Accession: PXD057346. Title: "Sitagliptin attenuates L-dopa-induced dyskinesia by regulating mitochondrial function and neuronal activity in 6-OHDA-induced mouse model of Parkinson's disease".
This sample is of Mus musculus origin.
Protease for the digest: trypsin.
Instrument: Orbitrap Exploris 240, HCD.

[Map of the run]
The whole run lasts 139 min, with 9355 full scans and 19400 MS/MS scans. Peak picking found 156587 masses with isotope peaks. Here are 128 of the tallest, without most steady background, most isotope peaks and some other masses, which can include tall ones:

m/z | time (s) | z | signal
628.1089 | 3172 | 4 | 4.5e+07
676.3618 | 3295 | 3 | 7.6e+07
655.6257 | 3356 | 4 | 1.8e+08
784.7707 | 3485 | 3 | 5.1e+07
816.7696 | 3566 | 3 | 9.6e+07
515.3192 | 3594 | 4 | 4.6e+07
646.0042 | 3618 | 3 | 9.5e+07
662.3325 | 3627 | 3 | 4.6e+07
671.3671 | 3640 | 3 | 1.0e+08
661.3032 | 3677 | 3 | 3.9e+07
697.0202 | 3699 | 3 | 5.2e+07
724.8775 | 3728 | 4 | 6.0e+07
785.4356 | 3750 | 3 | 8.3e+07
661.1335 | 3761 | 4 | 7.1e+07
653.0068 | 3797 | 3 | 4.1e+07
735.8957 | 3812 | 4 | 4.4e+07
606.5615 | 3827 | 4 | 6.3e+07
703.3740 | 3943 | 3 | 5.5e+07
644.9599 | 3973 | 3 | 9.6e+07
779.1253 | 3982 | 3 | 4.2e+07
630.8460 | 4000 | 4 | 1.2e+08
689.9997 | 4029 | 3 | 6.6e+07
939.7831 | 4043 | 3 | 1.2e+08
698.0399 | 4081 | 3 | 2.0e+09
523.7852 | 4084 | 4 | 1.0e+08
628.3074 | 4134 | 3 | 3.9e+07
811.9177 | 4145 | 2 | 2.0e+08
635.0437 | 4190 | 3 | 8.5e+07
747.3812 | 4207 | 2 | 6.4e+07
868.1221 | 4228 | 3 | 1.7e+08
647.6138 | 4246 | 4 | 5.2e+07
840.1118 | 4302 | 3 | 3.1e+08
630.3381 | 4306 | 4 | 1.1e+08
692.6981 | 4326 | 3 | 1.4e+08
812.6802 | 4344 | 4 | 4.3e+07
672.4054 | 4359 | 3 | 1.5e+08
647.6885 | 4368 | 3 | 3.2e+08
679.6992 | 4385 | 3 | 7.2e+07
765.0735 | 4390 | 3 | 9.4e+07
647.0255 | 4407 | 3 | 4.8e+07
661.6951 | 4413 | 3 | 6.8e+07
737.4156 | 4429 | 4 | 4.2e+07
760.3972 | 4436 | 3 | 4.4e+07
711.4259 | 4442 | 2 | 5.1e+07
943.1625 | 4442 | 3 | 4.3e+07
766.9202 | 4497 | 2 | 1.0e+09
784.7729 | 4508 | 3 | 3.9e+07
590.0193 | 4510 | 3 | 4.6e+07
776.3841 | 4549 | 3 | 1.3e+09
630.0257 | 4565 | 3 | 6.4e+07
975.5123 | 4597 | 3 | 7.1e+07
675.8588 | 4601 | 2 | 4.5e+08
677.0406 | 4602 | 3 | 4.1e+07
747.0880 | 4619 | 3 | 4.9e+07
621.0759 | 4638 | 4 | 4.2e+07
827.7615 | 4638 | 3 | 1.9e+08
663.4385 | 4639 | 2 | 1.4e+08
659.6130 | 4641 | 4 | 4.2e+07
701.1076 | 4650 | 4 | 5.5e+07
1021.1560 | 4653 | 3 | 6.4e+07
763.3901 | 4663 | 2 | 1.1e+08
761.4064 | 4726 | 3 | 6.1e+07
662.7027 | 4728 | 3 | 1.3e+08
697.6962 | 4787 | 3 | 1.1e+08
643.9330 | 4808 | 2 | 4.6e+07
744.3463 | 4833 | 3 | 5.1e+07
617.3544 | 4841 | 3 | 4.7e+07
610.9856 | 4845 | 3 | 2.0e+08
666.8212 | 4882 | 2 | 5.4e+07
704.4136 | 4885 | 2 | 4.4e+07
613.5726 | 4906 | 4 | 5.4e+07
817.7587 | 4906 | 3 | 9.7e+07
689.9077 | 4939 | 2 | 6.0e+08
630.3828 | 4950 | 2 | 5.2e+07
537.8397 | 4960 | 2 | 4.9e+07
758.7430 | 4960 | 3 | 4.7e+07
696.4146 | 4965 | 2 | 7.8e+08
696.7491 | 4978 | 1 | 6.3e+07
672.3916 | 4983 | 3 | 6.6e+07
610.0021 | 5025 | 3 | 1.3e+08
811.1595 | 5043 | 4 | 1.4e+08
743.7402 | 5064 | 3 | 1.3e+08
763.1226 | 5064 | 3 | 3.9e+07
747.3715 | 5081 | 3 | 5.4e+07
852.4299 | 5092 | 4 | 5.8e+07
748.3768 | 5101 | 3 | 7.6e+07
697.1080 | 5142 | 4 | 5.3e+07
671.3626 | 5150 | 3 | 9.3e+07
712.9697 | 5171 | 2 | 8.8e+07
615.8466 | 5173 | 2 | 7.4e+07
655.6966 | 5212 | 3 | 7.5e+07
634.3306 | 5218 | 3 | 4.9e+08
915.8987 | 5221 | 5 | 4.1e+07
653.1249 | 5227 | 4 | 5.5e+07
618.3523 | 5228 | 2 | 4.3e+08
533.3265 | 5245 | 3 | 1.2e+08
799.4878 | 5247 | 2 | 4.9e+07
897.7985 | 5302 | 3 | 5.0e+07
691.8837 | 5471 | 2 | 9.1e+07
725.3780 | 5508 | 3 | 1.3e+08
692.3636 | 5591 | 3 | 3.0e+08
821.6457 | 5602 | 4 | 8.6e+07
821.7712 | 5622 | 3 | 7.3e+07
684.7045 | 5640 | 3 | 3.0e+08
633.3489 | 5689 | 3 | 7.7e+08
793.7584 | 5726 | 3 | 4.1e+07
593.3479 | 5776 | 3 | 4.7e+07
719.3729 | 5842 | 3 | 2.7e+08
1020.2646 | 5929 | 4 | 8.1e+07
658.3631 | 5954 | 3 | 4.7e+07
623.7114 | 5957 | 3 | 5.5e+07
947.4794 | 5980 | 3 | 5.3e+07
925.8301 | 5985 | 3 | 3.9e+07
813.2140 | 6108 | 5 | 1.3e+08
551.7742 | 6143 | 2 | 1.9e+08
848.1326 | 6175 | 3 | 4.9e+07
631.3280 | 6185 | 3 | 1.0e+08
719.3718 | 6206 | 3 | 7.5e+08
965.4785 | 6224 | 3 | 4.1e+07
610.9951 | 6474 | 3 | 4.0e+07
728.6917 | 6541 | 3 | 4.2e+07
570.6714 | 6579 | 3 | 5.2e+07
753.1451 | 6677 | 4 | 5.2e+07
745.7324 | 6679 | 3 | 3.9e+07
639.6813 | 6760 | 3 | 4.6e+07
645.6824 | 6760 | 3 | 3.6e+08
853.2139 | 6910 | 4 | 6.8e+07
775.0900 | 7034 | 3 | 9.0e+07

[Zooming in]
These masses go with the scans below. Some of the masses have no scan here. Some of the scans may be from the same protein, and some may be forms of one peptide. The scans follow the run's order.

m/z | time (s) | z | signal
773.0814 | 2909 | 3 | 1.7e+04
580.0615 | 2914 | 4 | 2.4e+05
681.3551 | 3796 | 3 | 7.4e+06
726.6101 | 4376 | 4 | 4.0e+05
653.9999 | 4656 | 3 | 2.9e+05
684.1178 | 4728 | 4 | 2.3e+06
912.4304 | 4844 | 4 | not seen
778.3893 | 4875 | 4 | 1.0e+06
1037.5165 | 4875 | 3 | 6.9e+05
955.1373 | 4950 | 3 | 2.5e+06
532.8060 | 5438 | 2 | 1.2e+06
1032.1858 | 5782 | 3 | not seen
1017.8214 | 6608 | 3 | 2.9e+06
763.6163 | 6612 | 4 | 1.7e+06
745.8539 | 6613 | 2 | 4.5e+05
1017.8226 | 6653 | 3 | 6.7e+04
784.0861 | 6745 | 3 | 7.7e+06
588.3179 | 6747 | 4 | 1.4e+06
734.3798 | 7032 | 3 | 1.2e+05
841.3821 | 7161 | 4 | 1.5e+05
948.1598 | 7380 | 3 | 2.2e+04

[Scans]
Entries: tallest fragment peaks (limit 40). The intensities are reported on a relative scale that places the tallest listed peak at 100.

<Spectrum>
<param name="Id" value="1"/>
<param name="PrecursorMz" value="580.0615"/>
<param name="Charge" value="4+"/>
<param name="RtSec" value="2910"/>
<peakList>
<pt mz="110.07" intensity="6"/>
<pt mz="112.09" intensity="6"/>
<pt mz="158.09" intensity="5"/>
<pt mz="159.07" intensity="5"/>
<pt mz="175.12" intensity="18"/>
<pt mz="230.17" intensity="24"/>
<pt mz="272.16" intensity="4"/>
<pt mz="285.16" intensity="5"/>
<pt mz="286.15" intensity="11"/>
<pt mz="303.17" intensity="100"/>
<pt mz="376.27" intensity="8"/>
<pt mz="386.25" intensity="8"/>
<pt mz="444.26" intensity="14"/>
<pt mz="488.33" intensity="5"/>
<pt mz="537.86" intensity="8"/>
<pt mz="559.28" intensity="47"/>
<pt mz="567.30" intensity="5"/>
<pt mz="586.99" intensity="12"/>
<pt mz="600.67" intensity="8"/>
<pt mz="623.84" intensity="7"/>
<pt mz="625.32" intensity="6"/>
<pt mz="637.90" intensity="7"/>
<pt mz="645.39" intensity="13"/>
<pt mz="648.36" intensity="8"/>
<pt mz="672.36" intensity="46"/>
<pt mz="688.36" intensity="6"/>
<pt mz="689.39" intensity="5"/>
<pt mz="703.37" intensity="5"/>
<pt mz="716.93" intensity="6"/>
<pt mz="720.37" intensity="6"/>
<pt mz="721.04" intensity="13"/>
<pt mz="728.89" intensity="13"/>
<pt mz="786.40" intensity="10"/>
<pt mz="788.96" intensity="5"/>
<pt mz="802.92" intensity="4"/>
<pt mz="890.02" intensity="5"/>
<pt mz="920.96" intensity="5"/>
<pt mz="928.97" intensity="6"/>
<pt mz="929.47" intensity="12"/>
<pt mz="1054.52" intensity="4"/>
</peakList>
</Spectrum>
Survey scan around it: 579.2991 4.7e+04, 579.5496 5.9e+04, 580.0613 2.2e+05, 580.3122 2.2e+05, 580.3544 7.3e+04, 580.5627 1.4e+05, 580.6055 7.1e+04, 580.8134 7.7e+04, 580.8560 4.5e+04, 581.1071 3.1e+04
Ranking:
  (+229.16)-VDDLNREIQK(+229.16)ETDQR (99%)
Fragment ions:
* 175.12 = y1 +R
* 303.17 = y2 +Q
* 567.30 = y7^2
* 623.84 = y8^2 +I
* 688.36 = y9^2 +E
* 586.99 = y12^3 +LNR
* 625.32 = y13^3 +D
* 444.26 = b2 +(+229.16)-VD
* 559.28 = b3 +D
* 786.40 = b5 +LN
* 672.36 = b13^3
* 158.09 = y1-17
* 285.16 = y2-18
* 286.15 = y2-17
* 928.97 = y13-17^2
* 1054.52 = b7-17
* 703.37 = int. K(+229.16)ETD
* 112.09 = imm. R-17
* 230.17 = tag ion
* 929.47 = y13-17^2 M+1

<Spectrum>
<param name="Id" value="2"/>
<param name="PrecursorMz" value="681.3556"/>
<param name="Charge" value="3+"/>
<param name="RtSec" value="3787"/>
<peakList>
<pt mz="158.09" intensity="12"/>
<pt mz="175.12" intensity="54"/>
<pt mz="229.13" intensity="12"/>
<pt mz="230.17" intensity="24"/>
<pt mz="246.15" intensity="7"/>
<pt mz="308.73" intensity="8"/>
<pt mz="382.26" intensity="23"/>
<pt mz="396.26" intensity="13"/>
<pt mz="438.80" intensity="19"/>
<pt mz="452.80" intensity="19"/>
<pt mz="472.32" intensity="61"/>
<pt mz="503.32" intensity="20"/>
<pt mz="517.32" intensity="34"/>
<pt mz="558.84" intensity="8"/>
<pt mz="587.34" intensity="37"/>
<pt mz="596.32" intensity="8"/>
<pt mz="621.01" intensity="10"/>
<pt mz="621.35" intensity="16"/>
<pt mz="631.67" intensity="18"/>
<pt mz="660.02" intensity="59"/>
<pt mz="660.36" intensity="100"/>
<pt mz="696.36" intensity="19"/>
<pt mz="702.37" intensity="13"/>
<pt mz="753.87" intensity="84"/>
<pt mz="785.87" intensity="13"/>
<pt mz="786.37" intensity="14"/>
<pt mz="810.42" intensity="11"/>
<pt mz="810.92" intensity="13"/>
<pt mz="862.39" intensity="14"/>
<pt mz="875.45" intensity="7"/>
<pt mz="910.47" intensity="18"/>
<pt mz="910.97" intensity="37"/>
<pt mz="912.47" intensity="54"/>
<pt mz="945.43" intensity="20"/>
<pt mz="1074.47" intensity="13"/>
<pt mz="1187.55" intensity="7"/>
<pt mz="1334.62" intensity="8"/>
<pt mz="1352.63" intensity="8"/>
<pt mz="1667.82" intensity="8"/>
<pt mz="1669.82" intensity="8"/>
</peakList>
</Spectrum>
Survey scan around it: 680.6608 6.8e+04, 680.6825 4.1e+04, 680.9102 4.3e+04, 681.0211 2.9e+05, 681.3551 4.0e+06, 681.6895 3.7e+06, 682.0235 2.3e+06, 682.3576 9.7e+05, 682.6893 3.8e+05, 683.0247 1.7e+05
Ranking:
  (+229.16)-GK(+229.16)FLEM(+15.99)C(+57.02)DDLLAR (99%)
Fragment ions:
* 175.12 = y1 +R
* 246.15 = y2 +A
* 472.32 = y4 +LL
* 587.34 = y5 +D
* 702.37 = y6 +D
* 862.39 = y7 +C(+57.02)
* 396.26 = b3^2 +(+229.16)-GK(+229.16)F
* 452.80 = b4^2 +L
* 517.32 = b5^2 +E
* 785.87 = b9^2
* 158.09 = y1-17
* 229.13 = y2-17
* 945.43 = y8-64
* 1074.47 = y9-64
* 1187.55 = y10-64
* 1334.62 = y11-64
* 660.02 = prec-64^3
* 230.17 = tag ion
* 660.36 = prec-64^3 M+1
* 786.37 = b9^2 M+1

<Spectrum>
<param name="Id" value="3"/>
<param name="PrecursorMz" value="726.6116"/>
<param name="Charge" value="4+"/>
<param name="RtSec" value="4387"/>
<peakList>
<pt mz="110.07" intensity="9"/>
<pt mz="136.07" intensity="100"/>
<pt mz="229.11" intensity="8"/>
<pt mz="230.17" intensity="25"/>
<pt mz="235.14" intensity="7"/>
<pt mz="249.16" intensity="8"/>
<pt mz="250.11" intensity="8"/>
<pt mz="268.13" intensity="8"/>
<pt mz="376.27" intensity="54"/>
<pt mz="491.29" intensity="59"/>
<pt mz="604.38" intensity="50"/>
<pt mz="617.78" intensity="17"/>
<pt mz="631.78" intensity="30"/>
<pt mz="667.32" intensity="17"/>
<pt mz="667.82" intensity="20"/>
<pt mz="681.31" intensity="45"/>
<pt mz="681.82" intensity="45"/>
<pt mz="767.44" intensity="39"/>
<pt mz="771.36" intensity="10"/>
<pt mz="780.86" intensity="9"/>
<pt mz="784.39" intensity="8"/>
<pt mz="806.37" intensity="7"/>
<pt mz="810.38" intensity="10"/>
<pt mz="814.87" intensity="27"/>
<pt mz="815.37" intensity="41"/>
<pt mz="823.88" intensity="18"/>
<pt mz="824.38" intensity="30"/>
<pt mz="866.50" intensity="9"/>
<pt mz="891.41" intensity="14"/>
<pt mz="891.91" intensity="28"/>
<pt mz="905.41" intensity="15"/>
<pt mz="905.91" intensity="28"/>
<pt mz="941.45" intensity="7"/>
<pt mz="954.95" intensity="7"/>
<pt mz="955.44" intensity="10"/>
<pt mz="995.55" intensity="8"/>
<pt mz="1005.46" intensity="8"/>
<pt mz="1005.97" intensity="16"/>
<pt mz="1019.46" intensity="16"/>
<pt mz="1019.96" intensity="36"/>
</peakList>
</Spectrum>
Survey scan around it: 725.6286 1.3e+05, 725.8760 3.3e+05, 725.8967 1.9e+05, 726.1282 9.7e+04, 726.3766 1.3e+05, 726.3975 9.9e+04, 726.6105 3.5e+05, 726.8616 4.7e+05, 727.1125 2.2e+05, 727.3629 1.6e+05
Ranking:
  IRRNEDEEGYVPTSYVEVYLDK(+229.16) (99%)
Fragment ions:
* 376.27 = y1 +K(+229.16)
* 491.29 = y2 +D
* 604.38 = y3 +L
* 767.44 = y4 +Y
* 866.50 = y5 +V
* 995.55 = y6 +E
* 784.39 = b6
* 631.78 = b10^2
* 681.31 = b11^2 +V
* 823.88 = b14^2 +PTS
* 905.41 = b15^2 +Y
* 954.95 = b16^2 +V
* 1019.46 = b17^2 +E
* 771.36 = b13-18^2
* 814.87 = b14-18^2
* 229.11 = int. VE
* 136.07 = imm. Y
* 230.17 = tag ion
* 681.82 = b11^2 M+1
* 815.37 = b14-18^2 M+1
* 824.38 = b14^2 M+1
* 905.91 = b15^2 M+1
* 955.44 = b16^2 M+1
* 1019.96 = b17^2 M+1

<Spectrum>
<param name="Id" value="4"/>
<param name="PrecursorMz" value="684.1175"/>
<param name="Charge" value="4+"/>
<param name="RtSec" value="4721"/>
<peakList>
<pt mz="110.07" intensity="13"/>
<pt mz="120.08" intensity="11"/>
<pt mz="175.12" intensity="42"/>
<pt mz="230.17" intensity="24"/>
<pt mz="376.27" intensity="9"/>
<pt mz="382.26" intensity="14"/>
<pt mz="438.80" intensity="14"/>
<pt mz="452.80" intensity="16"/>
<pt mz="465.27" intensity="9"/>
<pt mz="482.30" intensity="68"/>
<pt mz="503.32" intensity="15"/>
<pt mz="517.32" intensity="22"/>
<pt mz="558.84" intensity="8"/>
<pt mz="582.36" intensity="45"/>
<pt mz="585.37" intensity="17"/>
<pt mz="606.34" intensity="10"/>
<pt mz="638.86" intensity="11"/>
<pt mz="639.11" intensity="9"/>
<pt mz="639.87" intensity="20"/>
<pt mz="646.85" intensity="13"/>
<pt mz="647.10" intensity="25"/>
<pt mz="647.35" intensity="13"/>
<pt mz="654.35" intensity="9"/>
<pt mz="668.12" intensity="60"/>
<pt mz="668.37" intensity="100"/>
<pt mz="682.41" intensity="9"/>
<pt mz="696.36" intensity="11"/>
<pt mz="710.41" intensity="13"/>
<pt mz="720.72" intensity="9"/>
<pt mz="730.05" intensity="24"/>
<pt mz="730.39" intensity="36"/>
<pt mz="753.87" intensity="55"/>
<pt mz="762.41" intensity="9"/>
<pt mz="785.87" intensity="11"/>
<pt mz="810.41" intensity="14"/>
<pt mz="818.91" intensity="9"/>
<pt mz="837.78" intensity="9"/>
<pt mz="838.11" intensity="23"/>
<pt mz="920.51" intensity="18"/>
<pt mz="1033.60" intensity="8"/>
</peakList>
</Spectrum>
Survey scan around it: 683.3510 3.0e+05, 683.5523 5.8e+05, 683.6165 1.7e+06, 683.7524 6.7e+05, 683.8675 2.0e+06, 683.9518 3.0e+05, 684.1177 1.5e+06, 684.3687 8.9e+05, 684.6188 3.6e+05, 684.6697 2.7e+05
Compared with scan 2, the neutral mass is about 691.40 Da heavier. Recurring here: scan 2's b4^2, b5^2, b9^2 and y1.
Ranking:
  (+229.16)-GK(+229.16)FLEM(+15.99)C(+57.02)DDLLARVEPPLR (90%)
Fragment ions:
* 175.12 = y1 +R
* 482.30 = y4 +PPL
* 710.41 = y6 +VE
* 582.36 = y10^2
* 639.87 = y11^2 +D
* 452.80 = b4^2
* 517.32 = b5^2 +E
* 785.87 = b9^2
* 465.27 = y4-17
* 920.51 = y8-17
* 1033.60 = y9-17
* 668.12 = prec-64^4
* 120.08 = imm. F
* 230.17 = tag ion
* 668.37 = prec-64^4 M+1

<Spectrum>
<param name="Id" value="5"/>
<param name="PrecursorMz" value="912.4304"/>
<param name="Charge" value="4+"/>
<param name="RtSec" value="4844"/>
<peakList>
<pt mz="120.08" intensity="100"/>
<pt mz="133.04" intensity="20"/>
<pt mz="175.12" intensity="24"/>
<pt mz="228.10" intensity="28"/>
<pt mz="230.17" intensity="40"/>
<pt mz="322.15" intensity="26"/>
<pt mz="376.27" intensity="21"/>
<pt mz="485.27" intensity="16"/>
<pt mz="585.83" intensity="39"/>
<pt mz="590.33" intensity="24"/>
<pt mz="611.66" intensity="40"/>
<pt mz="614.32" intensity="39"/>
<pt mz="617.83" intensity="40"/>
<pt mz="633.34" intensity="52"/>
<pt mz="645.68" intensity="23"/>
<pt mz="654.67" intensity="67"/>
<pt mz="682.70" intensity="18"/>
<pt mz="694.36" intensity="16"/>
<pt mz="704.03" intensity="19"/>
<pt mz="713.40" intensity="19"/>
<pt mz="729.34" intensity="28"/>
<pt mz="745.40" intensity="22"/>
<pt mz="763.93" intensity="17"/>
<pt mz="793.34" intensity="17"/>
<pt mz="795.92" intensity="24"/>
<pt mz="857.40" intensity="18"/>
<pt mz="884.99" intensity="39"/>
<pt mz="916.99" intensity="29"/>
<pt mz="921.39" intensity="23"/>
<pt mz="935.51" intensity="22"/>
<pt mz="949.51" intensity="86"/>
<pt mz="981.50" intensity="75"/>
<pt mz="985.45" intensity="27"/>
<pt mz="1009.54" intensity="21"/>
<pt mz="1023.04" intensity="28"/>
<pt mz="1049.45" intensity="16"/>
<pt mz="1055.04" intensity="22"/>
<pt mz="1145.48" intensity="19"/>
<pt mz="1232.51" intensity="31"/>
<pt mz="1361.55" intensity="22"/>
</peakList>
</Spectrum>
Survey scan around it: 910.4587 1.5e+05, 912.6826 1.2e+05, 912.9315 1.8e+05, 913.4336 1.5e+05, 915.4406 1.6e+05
Ranking:
  (+229.16)-M(+15.99)DRNK(+229.16)DGVVTIEEFIESC(+57.02)QQDENIM(+15.99)R (90%)
Fragment ions:
* 175.12 = y1 +R
* 322.15 = y2 +M(+15.99)
* 793.34 = y6
* 921.39 = y7 +Q
* 1049.45 = y8 +Q
* 617.83 = b6^2
* 745.40 = b9^2 +GVV
* 795.92 = b10^2 +T
* 916.99 = b12^2 +IE
* 611.66 = b12^3
* 981.50 = b13^2 +E
* 654.67 = b13^3
* 1055.04 = b14^2 +F
* 485.27 = y4-64
* 614.32 = y5-64
* 729.34 = y6-64
* 857.40 = y7-64
* 985.45 = y8-64
* 1145.48 = y9-64
* 1232.51 = y10-64
* 1361.55 = y11-64
* 120.08 = imm. F
* 133.04 = imm. C(cam)
* 230.17 = tag ion

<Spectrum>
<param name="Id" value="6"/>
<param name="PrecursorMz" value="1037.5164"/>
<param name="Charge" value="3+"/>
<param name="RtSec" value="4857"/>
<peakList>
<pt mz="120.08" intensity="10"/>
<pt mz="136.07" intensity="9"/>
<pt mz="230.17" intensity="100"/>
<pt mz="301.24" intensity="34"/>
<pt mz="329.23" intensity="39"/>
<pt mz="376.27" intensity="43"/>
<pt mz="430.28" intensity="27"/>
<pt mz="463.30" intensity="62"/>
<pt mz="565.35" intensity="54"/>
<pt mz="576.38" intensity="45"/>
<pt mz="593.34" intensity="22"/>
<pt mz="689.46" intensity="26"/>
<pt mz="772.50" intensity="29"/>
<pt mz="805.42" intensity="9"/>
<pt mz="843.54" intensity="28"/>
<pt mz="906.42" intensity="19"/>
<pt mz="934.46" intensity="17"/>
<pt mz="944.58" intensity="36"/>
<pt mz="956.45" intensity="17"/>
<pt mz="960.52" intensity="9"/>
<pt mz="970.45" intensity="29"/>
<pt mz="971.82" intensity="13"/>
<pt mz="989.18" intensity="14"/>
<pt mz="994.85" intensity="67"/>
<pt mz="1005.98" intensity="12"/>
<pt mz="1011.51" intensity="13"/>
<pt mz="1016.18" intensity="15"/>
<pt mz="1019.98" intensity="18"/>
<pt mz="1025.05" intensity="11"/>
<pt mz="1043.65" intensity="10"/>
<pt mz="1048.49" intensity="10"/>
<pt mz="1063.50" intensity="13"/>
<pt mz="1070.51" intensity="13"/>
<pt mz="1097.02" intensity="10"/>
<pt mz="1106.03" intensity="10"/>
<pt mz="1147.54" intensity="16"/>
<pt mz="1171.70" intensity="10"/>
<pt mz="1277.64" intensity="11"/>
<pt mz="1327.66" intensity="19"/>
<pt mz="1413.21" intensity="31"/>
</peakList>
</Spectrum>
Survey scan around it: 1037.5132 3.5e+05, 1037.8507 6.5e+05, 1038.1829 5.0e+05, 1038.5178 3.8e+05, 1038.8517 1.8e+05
Ranking:
  (+229.16)-VTYM(+15.99)EEERNFTTEQVTAM(+15.99)LLSK(+229.16) (90%)
Fragment ions:
* 376.27 = y1 +K(+229.16)
* 463.30 = y2 +S
* 576.38 = y3 +L
* 689.46 = y4 +L
* 329.23 = b1 +(+229.16)-V
* 430.28 = b2 +T
* 593.34 = b3 +Y
* 772.50 = y5-64
* 843.54 = y6-64
* 944.58 = y7-64
* 1043.65 = y8-64
* 1171.70 = y9-64
* 805.42 = b5-64
* 934.46 = b6-64
* 1063.50 = b7-64
* 301.24 = a1
* 565.35 = a3
* 1016.18 = prec-64^3
* 120.08 = imm. F
* 136.07 = imm. Y
* 230.17 = tag ion

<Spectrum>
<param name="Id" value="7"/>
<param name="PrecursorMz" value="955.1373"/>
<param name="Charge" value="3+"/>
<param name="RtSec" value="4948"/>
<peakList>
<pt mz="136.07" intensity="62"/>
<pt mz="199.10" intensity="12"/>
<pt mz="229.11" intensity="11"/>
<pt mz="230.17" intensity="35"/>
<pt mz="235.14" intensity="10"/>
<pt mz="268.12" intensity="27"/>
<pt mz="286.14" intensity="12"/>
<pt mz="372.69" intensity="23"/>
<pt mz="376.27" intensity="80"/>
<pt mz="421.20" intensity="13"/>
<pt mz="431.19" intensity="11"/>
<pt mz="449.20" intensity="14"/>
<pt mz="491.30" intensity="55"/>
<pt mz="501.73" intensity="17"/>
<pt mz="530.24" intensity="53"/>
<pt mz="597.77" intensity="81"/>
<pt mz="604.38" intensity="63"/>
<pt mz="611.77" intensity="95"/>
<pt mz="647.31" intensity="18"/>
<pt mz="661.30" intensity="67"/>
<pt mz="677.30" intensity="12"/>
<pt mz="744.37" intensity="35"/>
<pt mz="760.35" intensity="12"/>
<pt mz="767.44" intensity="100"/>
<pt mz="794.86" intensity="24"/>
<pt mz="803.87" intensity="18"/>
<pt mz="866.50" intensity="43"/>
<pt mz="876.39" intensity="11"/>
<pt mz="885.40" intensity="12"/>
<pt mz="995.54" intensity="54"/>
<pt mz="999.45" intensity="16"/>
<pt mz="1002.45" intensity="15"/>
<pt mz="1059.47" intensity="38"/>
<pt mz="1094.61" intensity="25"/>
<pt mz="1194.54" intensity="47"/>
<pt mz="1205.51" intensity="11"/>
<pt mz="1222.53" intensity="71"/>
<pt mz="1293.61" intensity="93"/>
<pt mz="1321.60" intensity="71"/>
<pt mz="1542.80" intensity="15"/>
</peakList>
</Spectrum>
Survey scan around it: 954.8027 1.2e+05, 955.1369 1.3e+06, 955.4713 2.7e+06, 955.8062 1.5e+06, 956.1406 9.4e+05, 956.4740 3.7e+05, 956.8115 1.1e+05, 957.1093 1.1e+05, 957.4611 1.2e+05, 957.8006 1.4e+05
Compared with scan 3, the neutral mass is about 40.03 Da lighter. Recurring here: scan 3's y1, y2, y3, y4, y5 and y6. Shifted by that mass, divided by the ion's charge: that scan's b6 to 744.37 (b4 here), b10^2 to 611.77 (b8^2 here), b11^2 to 661.30 (b9^2 here), b14^2 to 803.87 (b12^2 here), b15^2 to 885.40 (b13^2 here).
Ranking:
  (+229.16)-RNEDEEGYVPTSYVEVYLDK(+229.16) (99%)
Fragment ions:
* 376.27 = y1 +K(+229.16)
* 491.30 = y2 +D
* 604.38 = y3 +L
* 767.44 = y4 +Y
* 866.50 = y5 +V
* 995.54 = y6 +E
* 1094.61 = y7 +V
* 1542.80 = y11
* 744.37 = b4
* 372.69 = b4^2
* 1002.45 = b6 +EE
* 501.73 = b6^2
* 1059.47 = b7 +G
* 530.24 = b7^2
* 1222.53 = b8 +Y
* 611.77 = b8^2
* 1321.60 = b9 +V
* 661.30 = b9^2
* 760.35 = b11^2 +PT
* 803.87 = b12^2 +S
* 885.40 = b13^2 +Y
* 999.45 = b15^2 +VE
* 1205.51 = b8-17
* 794.86 = b12-18^2
* 876.39 = b13-18^2
* 1194.54 = a8
* 1293.61 = a9
* 199.10 = int. PT
* 229.11 = int. VE
* 268.12 = int. PTS-18
* 286.14 = int. PTS
* 449.20 = int. EGYV
* 677.30 = int. PTSYVE
* 136.07 = imm. Y
* 230.17 = tag ion

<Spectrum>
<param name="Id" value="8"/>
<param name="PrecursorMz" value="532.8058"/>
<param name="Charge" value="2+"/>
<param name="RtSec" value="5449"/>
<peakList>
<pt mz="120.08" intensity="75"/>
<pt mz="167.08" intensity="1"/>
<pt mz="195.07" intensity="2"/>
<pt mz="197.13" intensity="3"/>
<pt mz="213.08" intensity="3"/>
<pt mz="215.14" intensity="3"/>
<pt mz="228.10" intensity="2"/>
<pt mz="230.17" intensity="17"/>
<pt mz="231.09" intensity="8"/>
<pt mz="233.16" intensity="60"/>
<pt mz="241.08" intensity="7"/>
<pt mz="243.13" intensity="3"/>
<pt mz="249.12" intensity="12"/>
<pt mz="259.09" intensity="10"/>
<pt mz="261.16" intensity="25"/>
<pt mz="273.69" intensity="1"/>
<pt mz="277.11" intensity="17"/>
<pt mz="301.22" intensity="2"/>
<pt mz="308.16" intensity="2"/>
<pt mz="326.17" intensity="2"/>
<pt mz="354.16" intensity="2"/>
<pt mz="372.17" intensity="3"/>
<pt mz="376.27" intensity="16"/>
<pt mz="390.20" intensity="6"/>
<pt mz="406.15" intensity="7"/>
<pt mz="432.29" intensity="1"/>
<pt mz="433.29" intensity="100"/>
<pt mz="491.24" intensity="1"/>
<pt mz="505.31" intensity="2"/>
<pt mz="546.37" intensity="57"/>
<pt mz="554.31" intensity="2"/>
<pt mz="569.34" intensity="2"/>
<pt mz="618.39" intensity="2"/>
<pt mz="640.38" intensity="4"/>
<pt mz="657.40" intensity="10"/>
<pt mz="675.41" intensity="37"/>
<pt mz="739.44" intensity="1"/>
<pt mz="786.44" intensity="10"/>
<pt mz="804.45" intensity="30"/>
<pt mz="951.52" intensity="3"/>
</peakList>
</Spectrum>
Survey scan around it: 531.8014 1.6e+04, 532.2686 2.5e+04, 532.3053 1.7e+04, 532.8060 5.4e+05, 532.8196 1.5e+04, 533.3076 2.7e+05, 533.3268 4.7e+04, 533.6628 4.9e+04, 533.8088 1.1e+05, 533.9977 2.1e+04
Ranking:
  LFEELGK(+229.16) (99%)
Fragment ions:
* 376.27 = y1 +K(+229.16)
* 433.29 = y2 +G
* 546.37 = y3 +L
* 675.41 = y4 +E
* 804.45 = y5 +E
* 951.52 = y6 +F
* 261.16 = b2 +LF
* 390.20 = b3 +E
* 657.40 = y4-18
* 786.44 = y5-18
* 233.16 = a2
* 215.14 = int. EL-28
* 231.09 = int. EE-28
* 241.08 = int. EE-18
* 243.13 = int. EL
* 249.12 = int. FE-28
* 259.09 = int. EE
* 277.11 = int. FE
* 354.16 = int. EEL-18
* 372.17 = int. EEL
* 406.15 = int. FEE
* 120.08 = imm. F
* 230.17 = tag ion

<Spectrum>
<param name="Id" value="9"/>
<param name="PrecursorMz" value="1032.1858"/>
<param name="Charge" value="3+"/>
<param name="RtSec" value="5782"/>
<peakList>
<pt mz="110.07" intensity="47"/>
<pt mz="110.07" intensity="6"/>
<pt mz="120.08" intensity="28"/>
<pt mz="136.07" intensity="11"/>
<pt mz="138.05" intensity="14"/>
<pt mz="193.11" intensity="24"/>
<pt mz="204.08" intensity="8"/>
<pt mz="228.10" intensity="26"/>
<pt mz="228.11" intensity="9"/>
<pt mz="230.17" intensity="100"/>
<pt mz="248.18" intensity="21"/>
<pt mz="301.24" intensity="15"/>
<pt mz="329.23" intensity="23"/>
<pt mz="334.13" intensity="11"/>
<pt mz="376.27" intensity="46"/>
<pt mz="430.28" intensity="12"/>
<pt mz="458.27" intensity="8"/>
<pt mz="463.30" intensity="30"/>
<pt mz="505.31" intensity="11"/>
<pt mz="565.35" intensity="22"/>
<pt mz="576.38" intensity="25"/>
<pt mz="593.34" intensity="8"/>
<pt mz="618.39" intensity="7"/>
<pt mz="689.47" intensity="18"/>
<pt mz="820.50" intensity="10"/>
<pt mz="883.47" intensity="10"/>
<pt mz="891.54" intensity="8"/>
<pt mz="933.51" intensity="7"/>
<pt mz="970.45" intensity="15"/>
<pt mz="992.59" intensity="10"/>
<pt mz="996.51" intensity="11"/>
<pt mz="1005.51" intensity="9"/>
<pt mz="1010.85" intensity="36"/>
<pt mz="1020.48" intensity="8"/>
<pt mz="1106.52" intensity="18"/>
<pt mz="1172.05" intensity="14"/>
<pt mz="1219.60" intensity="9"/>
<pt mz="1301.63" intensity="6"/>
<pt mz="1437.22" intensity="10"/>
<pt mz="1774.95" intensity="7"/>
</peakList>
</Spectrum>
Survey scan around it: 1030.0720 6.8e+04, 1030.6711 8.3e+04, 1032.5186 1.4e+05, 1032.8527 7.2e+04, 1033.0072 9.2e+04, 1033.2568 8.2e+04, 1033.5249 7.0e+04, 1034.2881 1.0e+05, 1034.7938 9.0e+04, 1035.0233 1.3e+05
Relative to scan 6, the neutral mass is about 15.99 Da lighter. Recurring here: that scan's b1, b2, b3, y1, y2, y3 and y4.
Ranking:
  (+229.16)-VTYM(+15.99)EEERNFTTEQVTAMLLSK(+229.16) (90%)
Fragment ions:
* 376.27 = y1 +K(+229.16)
* 463.30 = y2 +S
* 576.38 = y3 +L
* 689.47 = y4 +L
* 820.50 = y5 +M
* 891.54 = y6 +A
* 992.59 = y7 +T
* 329.23 = b1 +(+229.16)-V
* 430.28 = b2 +T
* 593.34 = b3 +Y
* 1219.60 = b8-64
* 301.24 = a1
* 565.35 = a3
* 1010.85 = prec-64^3
* 120.08 = imm. F
* 136.07 = imm. Y
* 230.17 = tag ion

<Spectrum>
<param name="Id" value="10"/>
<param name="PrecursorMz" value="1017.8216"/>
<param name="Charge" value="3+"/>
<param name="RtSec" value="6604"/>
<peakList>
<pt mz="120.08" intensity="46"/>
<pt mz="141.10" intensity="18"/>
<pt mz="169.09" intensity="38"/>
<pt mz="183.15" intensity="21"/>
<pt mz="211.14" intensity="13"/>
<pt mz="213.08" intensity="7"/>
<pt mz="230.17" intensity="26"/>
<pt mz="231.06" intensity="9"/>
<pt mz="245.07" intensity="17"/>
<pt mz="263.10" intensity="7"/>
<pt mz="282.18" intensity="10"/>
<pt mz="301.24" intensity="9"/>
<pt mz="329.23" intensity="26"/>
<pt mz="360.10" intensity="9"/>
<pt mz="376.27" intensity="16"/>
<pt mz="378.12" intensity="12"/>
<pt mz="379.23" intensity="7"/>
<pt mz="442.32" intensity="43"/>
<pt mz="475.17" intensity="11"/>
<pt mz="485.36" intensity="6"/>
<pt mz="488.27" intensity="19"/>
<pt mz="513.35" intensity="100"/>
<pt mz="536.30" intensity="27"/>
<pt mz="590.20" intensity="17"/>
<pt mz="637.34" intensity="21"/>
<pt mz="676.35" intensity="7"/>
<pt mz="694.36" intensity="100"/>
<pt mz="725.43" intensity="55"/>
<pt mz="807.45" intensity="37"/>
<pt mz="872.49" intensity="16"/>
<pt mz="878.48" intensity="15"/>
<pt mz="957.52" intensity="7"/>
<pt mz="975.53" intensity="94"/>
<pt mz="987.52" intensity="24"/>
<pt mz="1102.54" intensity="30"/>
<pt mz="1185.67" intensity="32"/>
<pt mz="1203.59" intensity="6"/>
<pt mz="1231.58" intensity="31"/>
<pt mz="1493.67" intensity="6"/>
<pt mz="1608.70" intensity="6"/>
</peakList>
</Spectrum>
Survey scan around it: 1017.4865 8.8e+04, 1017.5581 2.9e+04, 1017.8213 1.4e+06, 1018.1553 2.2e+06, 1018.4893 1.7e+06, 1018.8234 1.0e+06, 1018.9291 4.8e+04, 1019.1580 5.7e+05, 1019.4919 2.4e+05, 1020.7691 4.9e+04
Ranking:
  (+229.16)-VLAPDFDDEFDDEEPLPAIGTC(+57.02)K(+229.16) (99%)
Fragment ions:
* 376.27 = y1 +K(+229.16)
* 536.30 = y2 +C(+57.02)
* 637.34 = y3 +T
* 694.36 = y4 +G
* 807.45 = y5 +I
* 878.48 = y6 +A
* 975.53 = y7 +P
* 488.27 = y7^2
* 1185.67 = y9 +PL
* 329.23 = b1 +(+229.16)-V
* 442.32 = b2 +L
* 513.35 = b3 +A
* 725.43 = b5 +PD
* 872.49 = b6 +F
* 987.52 = b7 +D
* 1102.54 = b8 +D
* 1231.58 = b9 +E
* 1493.67 = b11 +FD
* 1608.70 = b12 +D
* 676.35 = y4-18
* 957.52 = y7-18
* 301.24 = a1
* 485.36 = a3
* 1203.59 = a9
* 141.10 = int. AP-28
* 169.09 = int. AP
* 183.15 = int. PL-28
* 211.14 = int. PL
* 213.08 = int. PD
* 231.06 = int. DD
* 245.07 = int. DE
* 263.10 = int. DF
* 282.18 = int. LAP
* 360.10 = int. DDE
* 378.12 = int. DFD
* 379.23 = int. PLPA
* 475.17 = int. PDFD
* 590.20 = int. PDFDD
* 120.08 = imm. F
* 230.17 = tag ion

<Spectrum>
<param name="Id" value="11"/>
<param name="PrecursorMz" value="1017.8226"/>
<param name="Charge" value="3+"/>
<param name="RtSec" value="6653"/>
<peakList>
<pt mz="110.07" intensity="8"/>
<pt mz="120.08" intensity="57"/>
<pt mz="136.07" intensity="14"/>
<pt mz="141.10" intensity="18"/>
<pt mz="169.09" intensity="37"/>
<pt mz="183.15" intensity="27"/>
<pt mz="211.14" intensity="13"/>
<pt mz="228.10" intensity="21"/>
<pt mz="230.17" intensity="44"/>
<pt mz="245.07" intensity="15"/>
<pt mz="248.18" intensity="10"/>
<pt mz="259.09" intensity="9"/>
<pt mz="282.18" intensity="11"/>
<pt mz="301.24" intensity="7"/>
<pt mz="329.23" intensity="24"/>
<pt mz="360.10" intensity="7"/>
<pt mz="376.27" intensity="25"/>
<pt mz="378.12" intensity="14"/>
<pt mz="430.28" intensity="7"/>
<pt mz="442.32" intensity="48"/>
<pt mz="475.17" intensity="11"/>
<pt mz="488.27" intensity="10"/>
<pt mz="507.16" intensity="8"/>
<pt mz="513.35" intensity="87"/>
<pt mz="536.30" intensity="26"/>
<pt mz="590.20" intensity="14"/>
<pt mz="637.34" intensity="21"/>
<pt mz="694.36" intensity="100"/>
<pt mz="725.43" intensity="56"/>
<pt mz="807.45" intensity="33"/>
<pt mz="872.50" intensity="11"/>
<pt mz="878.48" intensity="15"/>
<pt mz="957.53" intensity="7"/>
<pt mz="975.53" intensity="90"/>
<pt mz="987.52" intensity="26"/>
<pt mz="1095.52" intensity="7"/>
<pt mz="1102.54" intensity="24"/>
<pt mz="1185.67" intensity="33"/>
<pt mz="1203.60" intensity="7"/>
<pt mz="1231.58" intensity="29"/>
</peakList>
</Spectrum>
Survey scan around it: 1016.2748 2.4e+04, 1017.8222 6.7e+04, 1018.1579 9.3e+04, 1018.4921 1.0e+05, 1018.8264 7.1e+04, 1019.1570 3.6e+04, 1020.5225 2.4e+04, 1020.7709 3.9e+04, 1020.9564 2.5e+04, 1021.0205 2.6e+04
The same precursor as scan 10. Recurring here: that scan's y2, y3, y4, y5, y6, y7, y7^2 and y9.
Ranking:
  (+229.16)-VLAPDFDDEFDDEEPLPAIGTC(+57.02)K(+229.16) (99%)
Fragment ions:
* 376.27 = y1 +K(+229.16)
* 536.30 = y2 +C(+57.02)
* 637.34 = y3 +T
* 694.36 = y4 +G
* 807.45 = y5 +I
* 878.48 = y6 +A
* 975.53 = y7 +P
* 488.27 = y7^2
* 1185.67 = y9 +PL
* 329.23 = b1 +(+229.16)-V
* 442.32 = b2 +L
* 513.35 = b3 +A
* 725.43 = b5 +PD
* 872.50 = b6 +F
* 987.52 = b7 +D
* 1102.54 = b8 +D
* 1231.58 = b9 +E
* 957.53 = y7-18
* 301.24 = a1
* 1203.60 = a9
* 141.10 = int. AP-28
* 169.09 = int. AP
* 183.15 = int. PL-28
* 211.14 = int. PL
* 245.07 = int. DE
* 259.09 = int. EE
* 282.18 = int. LAP
* 360.10 = int. DDE
* 378.12 = int. DFD
* 475.17 = int. PDFD
* 507.16 = int. FDDE
* 590.20 = int. PDFDD
* 120.08 = imm. F
* 230.17 = tag ion

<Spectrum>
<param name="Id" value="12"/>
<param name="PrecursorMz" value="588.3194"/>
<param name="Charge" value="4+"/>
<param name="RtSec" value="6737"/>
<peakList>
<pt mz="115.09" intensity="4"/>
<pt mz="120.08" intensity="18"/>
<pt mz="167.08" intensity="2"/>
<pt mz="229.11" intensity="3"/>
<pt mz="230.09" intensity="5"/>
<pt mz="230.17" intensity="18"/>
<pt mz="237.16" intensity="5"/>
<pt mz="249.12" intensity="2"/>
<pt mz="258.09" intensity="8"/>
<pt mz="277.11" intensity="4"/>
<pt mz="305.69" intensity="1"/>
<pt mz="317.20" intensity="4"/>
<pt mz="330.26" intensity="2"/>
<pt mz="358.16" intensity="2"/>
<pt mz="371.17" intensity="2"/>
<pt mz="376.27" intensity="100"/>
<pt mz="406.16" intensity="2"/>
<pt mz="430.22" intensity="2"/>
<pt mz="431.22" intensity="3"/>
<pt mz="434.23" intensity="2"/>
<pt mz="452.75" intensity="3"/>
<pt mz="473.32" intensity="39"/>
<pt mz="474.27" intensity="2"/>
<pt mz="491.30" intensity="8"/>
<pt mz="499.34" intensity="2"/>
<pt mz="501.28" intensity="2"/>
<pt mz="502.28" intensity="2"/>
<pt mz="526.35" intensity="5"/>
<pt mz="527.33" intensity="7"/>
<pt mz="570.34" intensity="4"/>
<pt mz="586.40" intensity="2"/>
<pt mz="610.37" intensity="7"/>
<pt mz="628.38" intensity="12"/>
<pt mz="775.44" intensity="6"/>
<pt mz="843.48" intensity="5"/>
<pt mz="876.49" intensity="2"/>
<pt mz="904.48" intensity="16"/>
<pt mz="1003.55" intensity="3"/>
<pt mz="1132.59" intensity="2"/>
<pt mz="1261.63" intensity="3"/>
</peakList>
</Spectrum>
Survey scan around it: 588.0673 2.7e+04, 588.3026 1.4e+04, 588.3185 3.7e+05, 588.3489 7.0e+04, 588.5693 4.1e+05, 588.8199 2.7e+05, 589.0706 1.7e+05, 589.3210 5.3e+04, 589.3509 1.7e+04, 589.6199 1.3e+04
Ranking:
  (+229.16)-SPITFEVEEFVPC(+57.02)IPK(+229.16) (99%)
Fragment ions:
* 376.27 = y1 +K(+229.16)
* 473.32 = y2 +P
* 237.16 = y2^2
* 586.40 = y3 +I
* 843.48 = y5 +PC(+57.02)
* 317.20 = b1 +(+229.16)-S
* 527.33 = b3 +PI
* 628.38 = b4 +T
* 775.44 = b5 +F
* 904.48 = b6 +E
* 1003.55 = b7 +V
* 1132.59 = b8 +E
* 1261.63 = b9 +E
* 610.37 = b4-18
* 499.34 = a3
* 876.49 = a6
* 229.11 = int. EV
* 230.09 = int. PC(+57.02)-28
* 249.12 = int. TF
* 258.09 = int. PC(+57.02)
* 277.11 = int. FE
* 358.16 = int. EVE
* 371.17 = int. PC(+57.02)I
* 406.16 = int. EEF
* 120.08 = imm. F
* 230.17 = tag ion

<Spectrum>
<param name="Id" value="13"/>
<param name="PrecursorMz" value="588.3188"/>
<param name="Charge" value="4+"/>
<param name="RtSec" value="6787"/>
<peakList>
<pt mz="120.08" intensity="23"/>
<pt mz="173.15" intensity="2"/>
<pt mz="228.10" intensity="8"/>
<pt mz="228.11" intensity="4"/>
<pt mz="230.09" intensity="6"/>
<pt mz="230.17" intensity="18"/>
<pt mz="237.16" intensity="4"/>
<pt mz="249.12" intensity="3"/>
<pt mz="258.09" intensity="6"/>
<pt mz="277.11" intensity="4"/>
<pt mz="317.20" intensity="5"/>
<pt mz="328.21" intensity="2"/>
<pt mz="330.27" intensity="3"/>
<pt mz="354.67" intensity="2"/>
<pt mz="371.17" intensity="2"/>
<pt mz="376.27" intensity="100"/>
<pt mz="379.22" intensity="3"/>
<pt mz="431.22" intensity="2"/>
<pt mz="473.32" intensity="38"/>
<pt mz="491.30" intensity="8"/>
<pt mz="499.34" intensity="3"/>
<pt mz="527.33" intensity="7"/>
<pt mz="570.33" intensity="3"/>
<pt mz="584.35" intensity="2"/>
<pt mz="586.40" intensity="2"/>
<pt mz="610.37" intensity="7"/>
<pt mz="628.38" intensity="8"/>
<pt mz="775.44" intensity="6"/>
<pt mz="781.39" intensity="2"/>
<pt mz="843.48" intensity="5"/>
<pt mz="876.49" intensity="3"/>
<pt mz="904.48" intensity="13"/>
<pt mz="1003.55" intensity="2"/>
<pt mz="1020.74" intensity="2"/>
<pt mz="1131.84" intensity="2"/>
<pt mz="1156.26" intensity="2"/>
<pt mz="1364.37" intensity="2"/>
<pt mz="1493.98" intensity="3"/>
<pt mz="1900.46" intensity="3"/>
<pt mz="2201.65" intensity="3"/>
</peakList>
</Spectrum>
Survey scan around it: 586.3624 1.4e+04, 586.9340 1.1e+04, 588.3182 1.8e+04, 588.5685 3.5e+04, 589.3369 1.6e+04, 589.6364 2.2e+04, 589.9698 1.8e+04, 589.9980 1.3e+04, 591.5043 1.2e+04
Same precursor as scan 12. Shared peaks include that scan's b5, b6, b7, y1, y2, y2^2, y3 and y5.
Ranking:
  (+229.16)-SPITFEVEEFVPC(+57.02)IPK(+229.16) (99%)
Fragment ions:
* 376.27 = y1 +K(+229.16)
* 473.32 = y2 +P
* 237.16 = y2^2
* 586.40 = y3 +I
* 843.48 = y5 +PC(+57.02)
* 317.20 = b1 +(+229.16)-S
* 527.33 = b3 +PI
* 628.38 = b4 +T
* 775.44 = b5 +F
* 904.48 = b6 +E
* 1003.55 = b7 +V
* 610.37 = b4-18
* 499.34 = a3
* 876.49 = a6
* 230.09 = int. PC(+57.02)-28
* 249.12 = int. TF
* 258.09 = int. PC(+57.02)
* 277.11 = int. FE
* 371.17 = int. PC(+57.02)I
* 120.08 = imm. F
* 230.17 = tag ion

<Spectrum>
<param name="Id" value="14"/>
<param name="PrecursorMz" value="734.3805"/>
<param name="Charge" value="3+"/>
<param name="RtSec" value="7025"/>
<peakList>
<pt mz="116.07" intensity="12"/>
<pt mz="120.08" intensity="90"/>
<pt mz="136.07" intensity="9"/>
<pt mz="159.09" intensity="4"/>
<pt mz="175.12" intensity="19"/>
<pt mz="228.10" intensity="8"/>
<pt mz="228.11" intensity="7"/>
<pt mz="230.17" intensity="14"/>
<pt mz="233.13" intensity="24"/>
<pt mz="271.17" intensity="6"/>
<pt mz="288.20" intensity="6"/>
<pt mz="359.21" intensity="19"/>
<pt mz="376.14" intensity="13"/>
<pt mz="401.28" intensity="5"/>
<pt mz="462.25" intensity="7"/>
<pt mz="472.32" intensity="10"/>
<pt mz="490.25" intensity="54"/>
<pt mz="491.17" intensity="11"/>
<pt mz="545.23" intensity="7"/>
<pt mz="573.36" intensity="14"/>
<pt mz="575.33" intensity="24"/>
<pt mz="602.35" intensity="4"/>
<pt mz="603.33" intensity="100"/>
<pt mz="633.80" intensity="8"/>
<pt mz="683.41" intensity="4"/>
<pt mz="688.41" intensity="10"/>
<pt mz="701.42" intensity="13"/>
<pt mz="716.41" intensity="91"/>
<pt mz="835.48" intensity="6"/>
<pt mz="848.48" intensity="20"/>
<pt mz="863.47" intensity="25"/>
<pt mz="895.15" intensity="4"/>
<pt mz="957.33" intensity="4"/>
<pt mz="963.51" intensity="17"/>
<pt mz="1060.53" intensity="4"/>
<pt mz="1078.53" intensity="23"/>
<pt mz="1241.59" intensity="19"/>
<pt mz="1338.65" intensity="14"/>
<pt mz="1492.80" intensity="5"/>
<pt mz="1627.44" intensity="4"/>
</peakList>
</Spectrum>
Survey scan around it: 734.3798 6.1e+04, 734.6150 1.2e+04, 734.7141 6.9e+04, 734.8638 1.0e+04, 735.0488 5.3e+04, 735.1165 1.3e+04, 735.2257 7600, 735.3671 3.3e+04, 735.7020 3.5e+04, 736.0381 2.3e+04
Ranking:
  (+229.16)-EMLLFPYDDFQTAILR (99%)
Fragment ions:
* 175.12 = y1 +R
* 288.20 = y2 +L
* 401.28 = y3 +I
* 472.32 = y4 +A
* 573.36 = y5 +T
* 701.42 = y6 +Q
* 848.48 = y7 +F
* 963.51 = y8 +D
* 1078.53 = y9 +D
* 1241.59 = y10 +Y
* 1338.65 = y11 +P
* 359.21 = b1 +(+229.16)-E
* 490.25 = b2 +M
* 603.33 = b3 +L
* 716.41 = b4 +L
* 863.47 = b5 +F
* 271.17 = y2-17
* 683.41 = y6-18
* 1060.53 = y9-18
* 462.25 = a2
* 575.33 = a3
* 688.41 = a4
* 835.48 = a5
* 376.14 = int. PYD
* 491.17 = int. PYDD
* 120.08 = imm. F
* 136.07 = imm. Y
* 230.17 = tag ion

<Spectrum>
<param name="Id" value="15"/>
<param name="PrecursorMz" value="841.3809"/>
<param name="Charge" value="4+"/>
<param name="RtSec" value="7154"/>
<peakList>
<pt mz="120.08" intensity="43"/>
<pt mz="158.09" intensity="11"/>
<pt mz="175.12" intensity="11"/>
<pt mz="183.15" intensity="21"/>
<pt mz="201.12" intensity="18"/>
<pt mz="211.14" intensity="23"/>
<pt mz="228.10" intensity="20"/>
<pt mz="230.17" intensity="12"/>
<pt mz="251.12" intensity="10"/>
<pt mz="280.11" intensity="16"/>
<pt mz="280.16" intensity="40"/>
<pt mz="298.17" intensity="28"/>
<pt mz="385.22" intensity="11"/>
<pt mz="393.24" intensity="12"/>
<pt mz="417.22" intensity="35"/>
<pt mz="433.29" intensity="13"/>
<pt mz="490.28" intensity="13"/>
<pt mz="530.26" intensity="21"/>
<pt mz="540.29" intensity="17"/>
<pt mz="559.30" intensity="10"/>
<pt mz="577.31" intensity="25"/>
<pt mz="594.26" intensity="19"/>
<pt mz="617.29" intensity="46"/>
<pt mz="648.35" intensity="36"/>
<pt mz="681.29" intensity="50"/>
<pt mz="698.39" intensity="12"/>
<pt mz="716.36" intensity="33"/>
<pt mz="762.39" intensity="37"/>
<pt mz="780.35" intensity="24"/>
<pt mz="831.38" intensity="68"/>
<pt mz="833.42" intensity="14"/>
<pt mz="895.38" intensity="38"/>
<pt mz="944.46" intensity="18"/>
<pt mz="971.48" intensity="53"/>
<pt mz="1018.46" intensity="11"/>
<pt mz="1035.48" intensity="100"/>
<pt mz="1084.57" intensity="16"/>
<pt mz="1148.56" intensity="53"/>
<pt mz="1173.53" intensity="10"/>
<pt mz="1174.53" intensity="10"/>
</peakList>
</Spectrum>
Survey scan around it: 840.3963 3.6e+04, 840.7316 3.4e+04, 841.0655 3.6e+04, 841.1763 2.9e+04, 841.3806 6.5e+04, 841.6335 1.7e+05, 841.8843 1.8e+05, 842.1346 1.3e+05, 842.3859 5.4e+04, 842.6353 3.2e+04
Ranking:
  (+229.16)-LM(+15.99)SANASDLPLSIEC(+57.02)FMNDIDVSGTM(+15.99)NR (90%)
Fragment ions:
* 175.12 = y1 +R
* 594.26 = y5
* 681.29 = y6 +S
* 780.35 = y7 +V
* 895.38 = y8 +D
* 490.28 = b2 +(+229.16)-LM(+15.99)
* 577.31 = b3 +S
* 648.35 = b4 +A
* 762.39 = b5 +N
* 833.42 = b6 +A
* 1035.48 = b8 +SD
* 1148.56 = b9 +L
* 158.09 = y1-17
* 530.26 = y5-64
* 617.29 = y6-64
* 716.36 = y7-64
* 831.38 = y8-64
* 944.46 = y9-64
* 1173.53 = y11-64
* 559.30 = b3-18
* 698.39 = b5-64
* 971.48 = b8-64
* 1018.46 = b8-17
* 1084.57 = b9-64
* 183.15 = int. LP-28
* 201.12 = int. LS
* 211.14 = int. LP
* 280.16 = int. PLS-18
* 298.17 = int. PLS
* 540.29 = int. PLSIE
* 120.08 = imm. F
* 230.17 = tag ion
* 1174.53 = y11-64 M+1

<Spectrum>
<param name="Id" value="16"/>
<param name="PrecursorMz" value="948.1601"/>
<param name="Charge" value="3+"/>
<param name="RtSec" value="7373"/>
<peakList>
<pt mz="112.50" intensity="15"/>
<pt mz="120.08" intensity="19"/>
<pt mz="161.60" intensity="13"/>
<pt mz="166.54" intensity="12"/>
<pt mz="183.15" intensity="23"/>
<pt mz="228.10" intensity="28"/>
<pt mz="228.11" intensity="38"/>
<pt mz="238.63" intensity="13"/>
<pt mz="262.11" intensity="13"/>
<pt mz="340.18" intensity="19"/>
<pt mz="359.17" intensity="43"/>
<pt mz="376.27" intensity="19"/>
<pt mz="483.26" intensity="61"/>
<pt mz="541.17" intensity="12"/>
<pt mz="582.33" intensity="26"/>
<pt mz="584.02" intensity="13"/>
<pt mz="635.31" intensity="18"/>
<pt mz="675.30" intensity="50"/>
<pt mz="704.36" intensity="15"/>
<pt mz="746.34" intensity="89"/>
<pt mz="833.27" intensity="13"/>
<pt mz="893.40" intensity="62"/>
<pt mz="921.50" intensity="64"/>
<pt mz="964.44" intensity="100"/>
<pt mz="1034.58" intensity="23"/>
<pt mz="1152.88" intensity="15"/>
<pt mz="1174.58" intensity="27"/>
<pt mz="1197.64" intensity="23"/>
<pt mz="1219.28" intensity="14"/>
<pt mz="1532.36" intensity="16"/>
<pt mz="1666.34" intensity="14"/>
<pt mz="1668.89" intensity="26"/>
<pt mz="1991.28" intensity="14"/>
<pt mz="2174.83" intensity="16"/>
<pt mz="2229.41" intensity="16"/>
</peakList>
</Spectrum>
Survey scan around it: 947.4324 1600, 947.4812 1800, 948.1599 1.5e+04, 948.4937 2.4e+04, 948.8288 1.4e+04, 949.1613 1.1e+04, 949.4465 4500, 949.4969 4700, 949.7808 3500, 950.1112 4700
Ranking:
  (+229.16)-DSGGEAFAPIPFGGIYLPLEVPPNR (90%)
Fragment ions:
* 483.26 = y4
* 582.33 = y5 +V
* 921.50 = y8 +PLE
* 1034.58 = y9 +L
* 1197.64 = y10 +Y
* 1668.89 = y15
* 675.30 = b5
* 746.34 = b6 +A
* 893.40 = b7 +F
* 964.44 = b8 +A
* 1174.58 = b10 +PI
* 262.11 = int. FGG
* 340.18 = int. PLE
* 359.17 = int. PFGG
* 635.31 = int. PFGGIY
* 120.08 = imm. F

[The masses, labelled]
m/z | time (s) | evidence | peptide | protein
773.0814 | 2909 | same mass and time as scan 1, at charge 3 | (+229.16)-VDDLNREIQK(+229.16)ETDQR | Fnbp1
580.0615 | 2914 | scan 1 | (+229.16)-VDDLNREIQK(+229.16)ETDQR | Fnbp1
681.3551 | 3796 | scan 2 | (+229.16)-GK(+229.16)FLEM(+15.99)C(+57.02)DDLLAR | Hspa4
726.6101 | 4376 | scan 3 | IRRNEDEEGYVPTSYVEVYLDK(+229.16) | Fnbp1
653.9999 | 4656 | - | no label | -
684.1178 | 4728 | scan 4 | (+229.16)-GK(+229.16)FLEM(+15.99)C(+57.02)DDLLARVEPPLR | Hspa4
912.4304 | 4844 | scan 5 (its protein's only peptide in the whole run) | (+229.16)-M(+15.99)DRNK(+229.16)DGVVTIEEFIESC(+57.02)QQDENIM(+15.99)R | Kcnip2 (rests on one peptide)
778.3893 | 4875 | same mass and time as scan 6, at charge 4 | (+229.16)-VTYM(+15.99)EEERNFTTEQVTAM(+15.99)LLSK(+229.16) | Hspa4
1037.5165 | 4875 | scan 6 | (+229.16)-VTYM(+15.99)EEERNFTTEQVTAM(+15.99)LLSK(+229.16) | Hspa4
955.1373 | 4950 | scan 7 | (+229.16)-RNEDEEGYVPTSYVEVYLDK(+229.16) | Fnbp1
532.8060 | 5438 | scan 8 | LFEELGK(+229.16) | Hspa4 (or a close relative)
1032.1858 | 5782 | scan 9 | (+229.16)-VTYM(+15.99)EEERNFTTEQVTAMLLSK(+229.16) | Hspa4
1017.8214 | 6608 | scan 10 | (+229.16)-VLAPDFDDEFDDEEPLPAIGTC(+57.02)K(+229.16) | Fnbp1
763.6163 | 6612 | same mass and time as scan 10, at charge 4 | (+229.16)-VLAPDFDDEFDDEEPLPAIGTC(+57.02)K(+229.16) | Fnbp1
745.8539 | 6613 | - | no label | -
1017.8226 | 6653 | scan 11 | (+229.16)-VLAPDFDDEFDDEEPLPAIGTC(+57.02)K(+229.16) | Fnbp1
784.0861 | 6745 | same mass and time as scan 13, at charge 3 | (+229.16)-SPITFEVEEFVPC(+57.02)IPK(+229.16) | Dock9
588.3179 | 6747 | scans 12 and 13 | (+229.16)-SPITFEVEEFVPC(+57.02)IPK(+229.16) | Dock9
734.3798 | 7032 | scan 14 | (+229.16)-EMLLFPYDDFQTAILR | Dock9
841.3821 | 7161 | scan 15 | (+229.16)-LM(+15.99)SANASDLPLSIEC(+57.02)FMNDIDVSGTM(+15.99)NR | Hspa4
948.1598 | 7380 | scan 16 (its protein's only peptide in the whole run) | (+229.16)-DSGGEAFAPIPFGGIYLPLEVPPNR | Otud7a (rests on one peptide)

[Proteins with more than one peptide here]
- Scans 1, 3, 7, 10 and 11: 4 peptides of Formin-binding protein 1 (Fnbp1, Q80TY0). These scans cover residues 417-431, 533-555 and 590-611 of its 616 residues.
- Scans 2, 4, 6, 8, 9 and 15: 5 peptides of Heat shock 70 kDa protein 4 (Hspa4, Q61316). These scans cover residues 103-124, 276-322 and 699-705 of its 841 residues. 1 of the peptides could also come from a close relative.
- Scans 12, 13 and 14: 2 peptides of Dedicator of cytokinesis protein 9 (Dock9, Q8BIK4). These scans cover residues 83-98 and 625-640 of its 2055 residues.